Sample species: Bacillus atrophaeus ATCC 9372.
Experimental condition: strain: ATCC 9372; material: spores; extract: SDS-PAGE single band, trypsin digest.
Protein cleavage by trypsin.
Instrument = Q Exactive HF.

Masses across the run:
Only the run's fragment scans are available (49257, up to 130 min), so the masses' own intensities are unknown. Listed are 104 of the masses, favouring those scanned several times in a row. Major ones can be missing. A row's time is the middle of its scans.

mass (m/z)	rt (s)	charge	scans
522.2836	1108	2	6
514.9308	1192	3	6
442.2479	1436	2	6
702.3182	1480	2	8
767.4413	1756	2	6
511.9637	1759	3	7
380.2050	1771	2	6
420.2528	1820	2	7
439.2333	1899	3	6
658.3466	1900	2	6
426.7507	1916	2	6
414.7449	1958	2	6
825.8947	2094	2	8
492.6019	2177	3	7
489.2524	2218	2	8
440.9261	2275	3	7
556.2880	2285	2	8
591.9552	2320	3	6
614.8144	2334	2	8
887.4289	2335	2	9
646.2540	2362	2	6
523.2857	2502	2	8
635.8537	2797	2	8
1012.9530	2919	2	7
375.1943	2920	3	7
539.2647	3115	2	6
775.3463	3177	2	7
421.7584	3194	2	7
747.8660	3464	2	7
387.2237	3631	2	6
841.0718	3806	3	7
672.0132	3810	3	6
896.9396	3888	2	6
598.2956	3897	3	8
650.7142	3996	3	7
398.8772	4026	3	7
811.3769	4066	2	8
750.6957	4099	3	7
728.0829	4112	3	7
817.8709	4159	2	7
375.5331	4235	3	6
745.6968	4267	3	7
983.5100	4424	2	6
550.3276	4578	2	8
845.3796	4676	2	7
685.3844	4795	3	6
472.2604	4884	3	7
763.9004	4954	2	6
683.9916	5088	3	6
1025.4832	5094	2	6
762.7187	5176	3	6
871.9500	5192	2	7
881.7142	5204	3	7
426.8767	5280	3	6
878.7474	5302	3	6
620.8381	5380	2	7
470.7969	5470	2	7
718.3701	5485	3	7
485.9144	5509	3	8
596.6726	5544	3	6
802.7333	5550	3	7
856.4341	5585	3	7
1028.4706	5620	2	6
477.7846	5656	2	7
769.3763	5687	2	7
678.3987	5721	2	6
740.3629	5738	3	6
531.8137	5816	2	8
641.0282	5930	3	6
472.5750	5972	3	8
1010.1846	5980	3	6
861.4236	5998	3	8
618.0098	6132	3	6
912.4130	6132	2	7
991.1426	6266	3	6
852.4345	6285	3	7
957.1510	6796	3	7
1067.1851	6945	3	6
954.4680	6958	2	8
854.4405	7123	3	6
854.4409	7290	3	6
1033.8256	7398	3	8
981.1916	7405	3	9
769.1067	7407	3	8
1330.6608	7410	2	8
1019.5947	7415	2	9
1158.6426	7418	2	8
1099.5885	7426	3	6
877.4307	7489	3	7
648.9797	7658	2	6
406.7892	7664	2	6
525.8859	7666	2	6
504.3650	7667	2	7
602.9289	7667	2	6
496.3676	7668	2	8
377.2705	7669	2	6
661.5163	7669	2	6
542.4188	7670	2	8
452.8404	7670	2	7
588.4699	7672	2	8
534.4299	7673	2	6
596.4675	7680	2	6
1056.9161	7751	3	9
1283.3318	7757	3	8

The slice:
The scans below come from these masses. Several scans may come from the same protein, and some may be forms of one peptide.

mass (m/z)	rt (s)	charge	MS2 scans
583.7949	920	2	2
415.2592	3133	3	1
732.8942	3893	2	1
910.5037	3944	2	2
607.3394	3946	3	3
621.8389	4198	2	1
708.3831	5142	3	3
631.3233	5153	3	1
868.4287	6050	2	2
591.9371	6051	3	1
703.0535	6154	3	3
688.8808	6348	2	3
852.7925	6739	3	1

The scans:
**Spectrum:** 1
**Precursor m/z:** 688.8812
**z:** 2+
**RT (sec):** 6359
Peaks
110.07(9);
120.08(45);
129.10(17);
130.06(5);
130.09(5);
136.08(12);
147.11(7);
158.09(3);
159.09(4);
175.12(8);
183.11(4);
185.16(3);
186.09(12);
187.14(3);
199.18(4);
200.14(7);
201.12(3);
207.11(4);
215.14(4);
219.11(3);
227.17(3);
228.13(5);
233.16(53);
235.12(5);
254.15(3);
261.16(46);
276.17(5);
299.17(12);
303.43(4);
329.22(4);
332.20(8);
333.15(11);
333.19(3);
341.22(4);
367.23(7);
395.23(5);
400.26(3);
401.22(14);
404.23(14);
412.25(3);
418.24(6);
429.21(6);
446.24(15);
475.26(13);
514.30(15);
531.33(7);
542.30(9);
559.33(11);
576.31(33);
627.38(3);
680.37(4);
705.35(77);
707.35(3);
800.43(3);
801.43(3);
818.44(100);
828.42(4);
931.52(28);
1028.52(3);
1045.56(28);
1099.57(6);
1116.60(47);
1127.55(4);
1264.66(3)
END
Rank 1: LFANLLETAGATR (prob. 99%)
Matched peaks: y1 +R 175.12; y2 +T 276.17; y4 +GA 404.23; y5 +A 475.26; y6 +T 576.31; y7 +E 705.35; y8 +L 818.44; y9 +L 931.52; y10 +N 1045.56; y11 +A 1116.60; b2 +LF 261.16; b3 +A 332.20; b4 +N 446.24; b5 +L 559.33; y1-NH3 158.09; y8-H2O 800.43; y11-NH3 1099.57; b4-NH3 429.21; b5-NH3 542.30; a2 233.16; a4 418.24; a5 531.33; precursor-NH3++ 680.37; internal AN 186.09; internal LL-CO 199.18; internal NL-CO 200.14; internal FA 219.11; internal LL 227.17; internal NL 228.13; internal ANL 299.17; internal FAN 333.15; internal NLL 341.22; internal ANLL 412.25; immonium F 120.08

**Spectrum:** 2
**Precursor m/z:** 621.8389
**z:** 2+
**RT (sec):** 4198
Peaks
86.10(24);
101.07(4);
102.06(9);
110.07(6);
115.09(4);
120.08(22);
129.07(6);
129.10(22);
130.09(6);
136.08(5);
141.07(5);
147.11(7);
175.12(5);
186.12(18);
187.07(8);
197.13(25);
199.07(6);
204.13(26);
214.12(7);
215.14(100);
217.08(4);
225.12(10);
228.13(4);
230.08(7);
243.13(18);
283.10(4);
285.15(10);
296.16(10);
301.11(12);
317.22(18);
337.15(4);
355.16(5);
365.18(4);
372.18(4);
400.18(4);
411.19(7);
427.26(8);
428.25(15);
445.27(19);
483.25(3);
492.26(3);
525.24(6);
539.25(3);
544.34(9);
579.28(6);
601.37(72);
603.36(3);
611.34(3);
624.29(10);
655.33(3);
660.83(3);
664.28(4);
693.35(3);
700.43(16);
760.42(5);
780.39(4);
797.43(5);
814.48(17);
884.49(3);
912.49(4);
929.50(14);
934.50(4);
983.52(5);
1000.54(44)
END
Rank 1: EIADNVGVQLGK (prob. 99%)
Matched peaks: y1 +K 147.11; y2 +G 204.13; y3 +L 317.22; y4 +Q 445.27; y5 +V 544.34; y6 +G 601.37; y7 +V 700.43; y8 +N 814.48; y9 +D 929.50; y10 +A 1000.54; b2 +EI 243.13; y1-H2O 129.10; y1-NH3 130.09; y2-H2O 186.12; y4-H2O 427.26; y4-NH3 428.25; y9-NH3 912.49; y10-NH3 983.52; y10-NH3++ 492.26; b2-H2O 225.12; b3-H2O 296.16; b4-H2O 411.19; b5-H2O 525.24; b6-H2O 624.29; b8-H2O 780.39; a1 102.06; a2 215.14; internal AD 187.07; internal NV 214.12; internal VQ 228.13; internal DN 230.08; internal GVQ 285.15; internal ADN 301.11; internal ADNV 400.18; immonium L/I 86.10; immonium Q 101.07

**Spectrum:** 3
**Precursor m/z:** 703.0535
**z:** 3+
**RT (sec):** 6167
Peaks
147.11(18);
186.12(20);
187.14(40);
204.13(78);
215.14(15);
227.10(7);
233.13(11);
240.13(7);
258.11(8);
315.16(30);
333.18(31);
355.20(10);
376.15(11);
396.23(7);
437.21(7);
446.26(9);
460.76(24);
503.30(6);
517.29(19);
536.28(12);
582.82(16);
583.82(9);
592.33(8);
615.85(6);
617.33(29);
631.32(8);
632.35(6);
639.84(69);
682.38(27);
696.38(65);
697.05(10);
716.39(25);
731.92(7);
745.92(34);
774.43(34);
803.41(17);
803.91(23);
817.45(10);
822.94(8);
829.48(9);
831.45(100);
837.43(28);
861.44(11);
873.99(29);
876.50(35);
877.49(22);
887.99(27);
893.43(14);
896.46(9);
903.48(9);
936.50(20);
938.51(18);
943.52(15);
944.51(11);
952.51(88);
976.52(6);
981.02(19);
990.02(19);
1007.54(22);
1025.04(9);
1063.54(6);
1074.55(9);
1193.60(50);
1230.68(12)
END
Rank 1: RPRPNVAEIMNIVGNIEGK (prob. 99%)
Matched peaks: y1 +K 147.11; y2 +G 204.13; y3 +E 333.18; y4 +I 446.26; y6 +GN 617.33; y7 +V 716.39; y8 +I 829.48; y9 +N 943.52; y10 +M 1074.55; b7++ 396.23; b8++ +E 460.76; b9++ +I 517.29; b10++ +M 582.82; b11++ +N 639.84; b12++ +I 696.38; b13++ +V 745.92; b14++ +G 774.43; b15++ +N 831.45; b16++ +I 887.99; b17++ +E 952.51; b18++ +G 981.02; y2-H2O 186.12; y3-H2O 315.16; b8-NH3 903.48; b11-NH3++ 631.32; b15-NH3++ 822.94; precursor-H2O+++ 697.05

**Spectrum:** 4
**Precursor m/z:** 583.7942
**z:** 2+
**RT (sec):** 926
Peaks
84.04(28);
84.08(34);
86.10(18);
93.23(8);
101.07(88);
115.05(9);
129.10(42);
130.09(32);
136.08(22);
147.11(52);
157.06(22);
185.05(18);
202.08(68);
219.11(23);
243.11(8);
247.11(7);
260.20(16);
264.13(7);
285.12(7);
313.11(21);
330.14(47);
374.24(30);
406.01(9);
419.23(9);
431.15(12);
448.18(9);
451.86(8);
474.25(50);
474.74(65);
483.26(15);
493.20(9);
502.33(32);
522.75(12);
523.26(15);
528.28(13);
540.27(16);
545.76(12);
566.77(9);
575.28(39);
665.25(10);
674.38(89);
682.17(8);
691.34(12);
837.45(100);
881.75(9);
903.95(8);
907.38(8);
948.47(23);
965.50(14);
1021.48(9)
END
Rank 1: SNQYGDKNLK (prob. 99%)
Matched peaks: y1 +K 147.11; y2 +L 260.20; y3 +N 374.24; y4 +K 502.33; y6 +GD 674.38; y7 +Y 837.45; y7++ 419.23; y8 +Q 965.50; y8++ 483.26; y9++ +N 540.27; b2 +SN 202.08; b3 +Q 330.14; b4 +Y 493.20; b6 +GD 665.25; b8 +KN 907.38; y1-H2O 129.10; y1-NH3 130.09; y8-NH3 948.47; y8-H2O++ 474.25; y8-NH3++ 474.74; b2-NH3 185.05; b3-NH3 313.11; precursor-NH3++ 575.28; immonium Q-NH3 84.04; immonium K-NH3 84.08; immonium L/I 86.10; immonium Q 101.07; immonium Y 136.08

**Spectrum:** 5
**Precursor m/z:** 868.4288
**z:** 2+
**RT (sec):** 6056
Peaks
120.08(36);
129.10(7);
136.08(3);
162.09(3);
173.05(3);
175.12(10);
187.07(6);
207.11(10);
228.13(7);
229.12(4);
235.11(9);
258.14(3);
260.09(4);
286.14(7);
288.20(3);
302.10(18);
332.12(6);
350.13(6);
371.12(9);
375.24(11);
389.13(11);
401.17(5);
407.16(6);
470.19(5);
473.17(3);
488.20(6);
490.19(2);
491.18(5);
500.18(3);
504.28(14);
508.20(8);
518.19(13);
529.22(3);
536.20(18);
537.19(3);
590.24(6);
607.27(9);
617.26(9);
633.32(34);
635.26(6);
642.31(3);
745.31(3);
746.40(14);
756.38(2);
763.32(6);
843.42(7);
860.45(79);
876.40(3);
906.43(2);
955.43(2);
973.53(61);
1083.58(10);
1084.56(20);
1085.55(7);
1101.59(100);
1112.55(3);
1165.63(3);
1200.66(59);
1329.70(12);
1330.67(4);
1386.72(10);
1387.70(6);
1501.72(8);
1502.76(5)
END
Rank 1: FSDGEVQINIEESIR (prob. 99%)
Matched peaks: y1 +R 175.12; y2 +I 288.20; y3 +S 375.24; y4 +E 504.28; y5 +E 633.32; y6 +I 746.40; y7 +N 860.45; y8 +I 973.53; y9 +Q 1101.59; y10 +V 1200.66; y11 +E 1329.70; y12 +G 1386.72; b2 +FS 235.11; b3 +D 350.13; b4 +G 407.16; b5 +E 536.20; b6 +V 635.26; b7 +Q 763.32; b8 +I 876.40; y7-NH3 843.42; y9-H2O 1083.58; y9-NH3 1084.56; b3-H2O 332.12; b5-H2O 518.19; b6-H2O 617.26; b7-H2O 745.31; a2 207.11; a5 508.20; a6 607.27; internal DG 173.05; internal GE 187.07; internal VQ 228.13; internal EV 229.12; internal SDG 260.09; internal GEV 286.14; internal DGE 302.10; internal SDGE 389.13; internal DGEV 401.17; immonium F 120.08

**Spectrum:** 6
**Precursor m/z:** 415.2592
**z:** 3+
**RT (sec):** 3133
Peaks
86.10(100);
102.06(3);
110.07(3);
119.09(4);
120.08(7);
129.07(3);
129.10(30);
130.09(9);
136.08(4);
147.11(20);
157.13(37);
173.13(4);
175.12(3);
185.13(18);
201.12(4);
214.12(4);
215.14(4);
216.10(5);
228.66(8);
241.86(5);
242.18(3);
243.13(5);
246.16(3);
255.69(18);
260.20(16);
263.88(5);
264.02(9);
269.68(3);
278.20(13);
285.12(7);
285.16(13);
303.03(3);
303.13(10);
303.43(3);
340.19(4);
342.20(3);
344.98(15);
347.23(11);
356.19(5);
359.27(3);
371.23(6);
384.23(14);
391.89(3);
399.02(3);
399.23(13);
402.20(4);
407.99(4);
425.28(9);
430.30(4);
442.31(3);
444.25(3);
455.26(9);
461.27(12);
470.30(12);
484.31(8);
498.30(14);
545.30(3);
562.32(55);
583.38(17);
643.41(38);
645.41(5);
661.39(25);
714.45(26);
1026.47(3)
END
Rank 1: IKELVVTNSIK (prob. 99%)
Matched peaks: y1 +K 147.11; y2 +I 260.20; y3 +S 347.23; y4 +N 461.27; y5 +T 562.32; y6 +V 661.39; b2 +IK 242.18; b3 +E 371.23; b4 +L 484.31; b5 +V 583.38; y1-H2O 129.10; y1-NH3 130.09; y4-NH3 444.25; y5-NH3 545.30; internal TNS-H2O 285.12; internal TNS 303.13; internal ELV 342.20; internal VTNS 402.20; internal KELV 470.30; immonium L/I 86.10; immonium E 102.06
Probable co-eluting peptide: LAGGVAVIK [z=2] - b2 185.13; y3 359.27; y4 430.30; y7 643.41; y8 714.45

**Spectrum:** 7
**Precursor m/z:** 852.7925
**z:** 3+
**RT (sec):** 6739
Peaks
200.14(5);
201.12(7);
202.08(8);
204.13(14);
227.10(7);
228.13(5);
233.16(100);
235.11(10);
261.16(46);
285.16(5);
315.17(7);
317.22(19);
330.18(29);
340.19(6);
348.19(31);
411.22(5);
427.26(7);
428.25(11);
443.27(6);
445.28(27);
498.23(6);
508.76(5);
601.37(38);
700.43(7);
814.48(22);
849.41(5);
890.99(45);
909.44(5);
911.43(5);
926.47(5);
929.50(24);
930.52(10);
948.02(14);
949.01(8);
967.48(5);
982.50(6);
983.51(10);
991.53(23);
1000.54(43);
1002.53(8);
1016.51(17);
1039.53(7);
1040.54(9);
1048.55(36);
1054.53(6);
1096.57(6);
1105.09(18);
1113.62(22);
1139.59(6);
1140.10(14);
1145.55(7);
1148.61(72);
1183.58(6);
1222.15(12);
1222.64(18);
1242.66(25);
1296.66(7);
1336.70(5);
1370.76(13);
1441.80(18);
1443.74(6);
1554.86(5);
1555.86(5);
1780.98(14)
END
Relative to scan 2, this peptide measures about 1313.69 Da heavier. Shared peaks include that scan's y2, y3, y4, y6, y7, y8, y9 and y10.
Rank 1: IFSLNSNPELAKEIADNVGVQLGK (prob. 99%)
Matched peaks: y2 +GK 204.13; y3 +L 317.22; y4 +Q 445.28; y6 +GV 601.37; y7 +V 700.43; y8 +N 814.48; y9 +D 929.50; y10 +A 1000.54; y11 +I 1113.62; y12 +E 1242.66; y13 +K 1370.76; y14 +A 1441.80; y17 +PEL 1780.98; y17++ 890.99; y18++ +N 948.02; y19++ +S 991.53; y20++ +N 1048.55; y21++ +L 1105.09; y22++ +S 1148.61; y23++ +F 1222.15; b2 +IF 261.16; b3 +S 348.19; b13 1443.74; y4-H2O 427.26; y4-NH3 428.25; y10-NH3 983.51; y22-H2O++ 1139.59; y22-NH3++ 1140.10; b3-H2O 330.18; b4-H2O 443.27; a2 233.16; internal AK 200.14; internal SL 201.12; internal NS 202.08; internal PE 227.10; internal LN 228.13; internal FS 235.11; internal GVQ 285.16; internal SLN 315.17; internal PEL 340.19; internal PELA 411.22

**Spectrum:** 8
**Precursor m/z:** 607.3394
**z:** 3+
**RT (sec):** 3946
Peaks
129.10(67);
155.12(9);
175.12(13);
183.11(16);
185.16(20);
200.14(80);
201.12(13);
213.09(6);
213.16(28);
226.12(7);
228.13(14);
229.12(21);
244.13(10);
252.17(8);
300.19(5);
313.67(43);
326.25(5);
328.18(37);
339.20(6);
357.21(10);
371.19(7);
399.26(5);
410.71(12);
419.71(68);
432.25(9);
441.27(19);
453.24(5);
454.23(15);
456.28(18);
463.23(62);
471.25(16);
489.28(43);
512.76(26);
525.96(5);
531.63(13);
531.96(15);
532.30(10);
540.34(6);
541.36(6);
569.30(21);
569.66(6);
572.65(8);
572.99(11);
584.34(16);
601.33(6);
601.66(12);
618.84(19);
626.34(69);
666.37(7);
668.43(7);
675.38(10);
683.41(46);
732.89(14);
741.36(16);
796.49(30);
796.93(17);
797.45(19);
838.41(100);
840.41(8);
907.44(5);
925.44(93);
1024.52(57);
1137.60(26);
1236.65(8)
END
Rank 1: NLKDIVIVSPDHGGVTR (prob. 99%)
Matched peaks: y1 +R 175.12; y4 +GVT 432.25; y5 +G 489.28; y6 +H 626.34; y6++ 313.67; y7 +D 741.36; y7++ 371.19; y8 +P 838.41; y8++ 419.71; y9 +S 925.44; y9++ 463.23; y10 +V 1024.52; y10++ 512.76; y11 +I 1137.60; y11++ 569.30; y12++ +V 618.84; y13++ +I 675.38; y14++ +D 732.89; y15++ +K 796.93; y15+++ 531.63; b2 +NL 228.13; b4 +KD 471.25; b5 +I 584.34; b6 +V 683.41; b7 +I 796.49; y8-H2O++ 410.71; y9-H2O 907.44; b3-NH3 339.20; b4-H2O 453.24; b4-NH3 454.23; a2 200.14; precursor-H2O+++ 601.33; precursor-NH3+++ 601.66; internal VT-H2O 183.11; internal IV-CO 185.16; internal VT 201.12; internal PD 213.09; internal IV 213.16; internal DI 229.12; internal KD 244.13; internal IVS 300.19; internal IVI 326.25; internal DIV 328.18; internal LKD 357.21; internal DIVI 441.27; internal KDIV 456.28; y15+++ isotope 531.96

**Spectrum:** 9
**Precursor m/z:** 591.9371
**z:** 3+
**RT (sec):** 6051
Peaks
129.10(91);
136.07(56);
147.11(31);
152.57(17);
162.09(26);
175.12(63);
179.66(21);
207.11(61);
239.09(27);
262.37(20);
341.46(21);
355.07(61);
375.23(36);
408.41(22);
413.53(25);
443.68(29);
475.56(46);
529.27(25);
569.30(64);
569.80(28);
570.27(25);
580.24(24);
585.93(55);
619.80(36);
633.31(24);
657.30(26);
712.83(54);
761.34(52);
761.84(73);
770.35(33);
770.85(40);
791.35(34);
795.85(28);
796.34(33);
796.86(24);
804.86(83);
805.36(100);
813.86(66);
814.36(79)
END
Rank 1: FSDGEVQINIEESIR and a calcium ion in place of two protons (+37.947 Da), position not fixed by the fragments (prob. 90%)
Matched peaks: y1 +R 175.12; y3 +SI 375.23; y9++ 570.27; y10++ +V 619.80; y12++ +GE 712.83; y12+++ 475.56; y13++ +D 770.35; y14++ +S 813.86; y13-H2O++ 761.34; y13-NH3++ 761.84; y14-H2O++ 804.86; y14-NH3++ 805.36; a2 207.11; precursor-H2O+++ 585.93; y13++ isotope 770.85; y14++ isotope 814.36

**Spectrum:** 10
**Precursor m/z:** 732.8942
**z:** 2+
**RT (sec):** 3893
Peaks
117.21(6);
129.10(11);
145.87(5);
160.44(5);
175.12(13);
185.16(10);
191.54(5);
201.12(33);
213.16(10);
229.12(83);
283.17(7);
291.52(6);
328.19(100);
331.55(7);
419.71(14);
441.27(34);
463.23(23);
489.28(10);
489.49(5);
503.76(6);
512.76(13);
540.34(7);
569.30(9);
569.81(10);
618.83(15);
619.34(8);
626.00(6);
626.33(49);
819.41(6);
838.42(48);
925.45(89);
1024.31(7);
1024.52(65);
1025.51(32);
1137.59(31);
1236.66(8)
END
Compared with scan 8, this peptide measures about 355.22 Da lighter. The peaks in common include that scan's y8++, y9, y9++, y10, y10++, y11, y11++ and y12++. Shifted by that mass: scan 8's b5 to 229.12 (b2 here), b6 to 328.19 (b3 here), b7 to 441.27 (b4 here).
Rank 1: DIVIVSPDHGGVTR (prob. 99%)
Matched peaks: y1 +R 175.12; y5 489.28; y6 +H 626.33; y8 +PD 838.42; y8++ 419.71; y9 +S 925.45; y9++ 463.23; y10 +V 1024.52; y10++ 512.76; y11 +I 1137.59; y11++ 569.30; y12 +V 1236.66; y12++ 618.83; b2 +DI 229.12; b3 +V 328.19; b4 +I 441.27; b5 +V 540.34; y10-H2O++ 503.76; a2 201.12; internal IV-CO 185.16; internal IV 213.16; y11++ isotope 569.81

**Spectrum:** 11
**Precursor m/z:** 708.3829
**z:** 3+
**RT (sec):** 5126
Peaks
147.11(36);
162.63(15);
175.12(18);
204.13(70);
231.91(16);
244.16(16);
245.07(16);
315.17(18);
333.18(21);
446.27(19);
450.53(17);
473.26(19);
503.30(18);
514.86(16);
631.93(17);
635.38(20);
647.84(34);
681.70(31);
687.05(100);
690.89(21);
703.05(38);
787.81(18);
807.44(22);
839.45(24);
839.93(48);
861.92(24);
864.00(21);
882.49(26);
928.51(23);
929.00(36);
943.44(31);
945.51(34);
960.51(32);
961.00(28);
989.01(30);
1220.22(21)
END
Against scan 3, this peptide measures about 15.99 Da heavier. Recurring here: that scan's y1, y2, y3 and y4. Moved by the same mass, divided by the ion's charge: that scan's b11++ to 647.84, b15++ to 839.45, b17++ to 960.51, b18++ to 989.01.
Rank 1: RPRPNVAEIM[Oxidation]NIVGNIEGK (prob. 90%)
Matched peaks: y1 +K 147.11; y2 +G 204.13; y3 +E 333.18; y4 +I 446.27; b11++ 647.84; b15++ 839.45; b17++ +IE 960.51; b18++ +G 989.01; y3-H2O 315.17; precursor-CH4SO+++ 687.05

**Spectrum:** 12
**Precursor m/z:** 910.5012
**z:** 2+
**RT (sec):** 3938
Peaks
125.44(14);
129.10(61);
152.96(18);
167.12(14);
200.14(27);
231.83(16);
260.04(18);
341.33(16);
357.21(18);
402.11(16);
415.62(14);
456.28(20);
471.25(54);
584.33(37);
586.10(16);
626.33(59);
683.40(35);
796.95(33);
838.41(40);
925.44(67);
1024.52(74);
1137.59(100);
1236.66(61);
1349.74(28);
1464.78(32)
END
Same neutral mass as scan 8, at another charge and at about the same time. Shared peaks include scan 8's b4, b5, b6, y6, y8, y9 and y11.
Rank 1: NLKDIVIVSPDHGGVTR (prob. 99%)
Matched peaks: y6 626.33; y8 +PD 838.41; y9 +S 925.44; y11 +IV 1137.59; y12 +V 1236.66; y13 +I 1349.74; y14 +D 1464.78; b4 471.25; b5 +I 584.33; b6 +V 683.40; a2 200.14; internal LKD 357.21; internal KDIV 456.28

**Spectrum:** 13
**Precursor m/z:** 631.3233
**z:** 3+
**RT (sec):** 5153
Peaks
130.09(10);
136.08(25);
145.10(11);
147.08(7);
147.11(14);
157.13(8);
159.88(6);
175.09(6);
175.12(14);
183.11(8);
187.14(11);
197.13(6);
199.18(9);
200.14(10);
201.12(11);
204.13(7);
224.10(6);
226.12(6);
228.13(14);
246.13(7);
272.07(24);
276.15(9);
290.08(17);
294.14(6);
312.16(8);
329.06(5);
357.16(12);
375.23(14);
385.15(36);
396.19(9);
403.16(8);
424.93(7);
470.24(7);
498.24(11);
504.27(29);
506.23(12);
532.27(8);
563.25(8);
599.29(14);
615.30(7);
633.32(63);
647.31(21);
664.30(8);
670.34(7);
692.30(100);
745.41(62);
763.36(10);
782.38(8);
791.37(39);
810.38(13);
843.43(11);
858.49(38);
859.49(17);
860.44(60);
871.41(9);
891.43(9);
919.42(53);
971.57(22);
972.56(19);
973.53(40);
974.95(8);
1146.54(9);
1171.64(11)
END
Against scan 5, this peptide measures about 156.11 Da heavier. Shared peaks include scan 5's y1, y3, y4, y5, y7 and y8. Moved by the same mass: scan 5's b3 to 506.23 (b4 here), b4 to 563.25 (b5 here), b5 to 692.30 (b6 here), b6 to 791.37 (b7 here), b7 to 919.42 (b8 here).
Rank 1: RFSDGEVQINIEESIR (prob. 99%)
Matched peaks: y1 +R 175.12; y3 +SI 375.23; y4 +E 504.27; y5 +E 633.32; y7 +NI 860.44; y8 +I 973.53; b4 506.23; b5 +G 563.25; b6 +E 692.30; b7 +V 791.37; b7++ 396.19; b8 +Q 919.42; b10 +IN 1146.54; y5-H2O 615.30; y7-NH3 843.43; a6 664.30; a8 891.43; internal SI-H2O 183.11; internal VQ-CO 200.14; internal SI 201.12; internal VQ 228.13

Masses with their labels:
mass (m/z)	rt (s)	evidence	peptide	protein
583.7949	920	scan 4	SNQYGDKNLK	prs
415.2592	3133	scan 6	IKELVVTNSIK	prs
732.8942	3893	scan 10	DIVIVSPDHGGVTR	prs
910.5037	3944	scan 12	NLKDIVIVSPDHGGVTR	prs
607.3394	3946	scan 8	NLKDIVIVSPDHGGVTR	prs
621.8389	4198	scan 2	EIADNVGVQLGK	prs
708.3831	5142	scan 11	RPRPNVAEIM[Oxidation]NIVGNIEGK	prs
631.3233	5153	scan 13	RFSDGEVQINIEESIR	prs
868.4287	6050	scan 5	FSDGEVQINIEESIR	prs
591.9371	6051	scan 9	FSDGEVQINIEESIR and a calcium ion in place of two protons (+37.947 Da), position not fixed by the fragments	prs
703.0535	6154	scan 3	RPRPNVAEIMNIVGNIEGK	prs
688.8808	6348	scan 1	LFANLLETAGATR	prs
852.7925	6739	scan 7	IFSLNSNPELAKEIADNVGVQLGK	prs

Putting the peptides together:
- Scans 1, 2, 3, 4, 5, 6, 7, 8, 9, 10, 11, 12 and 13: 10 peptides of Ribose-phosphate pyrophosphokinase (prs, A0ABM5M3B0). These scans cover residues 2-35, 40-55, 117-129, 165-181, 200-218 and 270-280 of its 317 residues.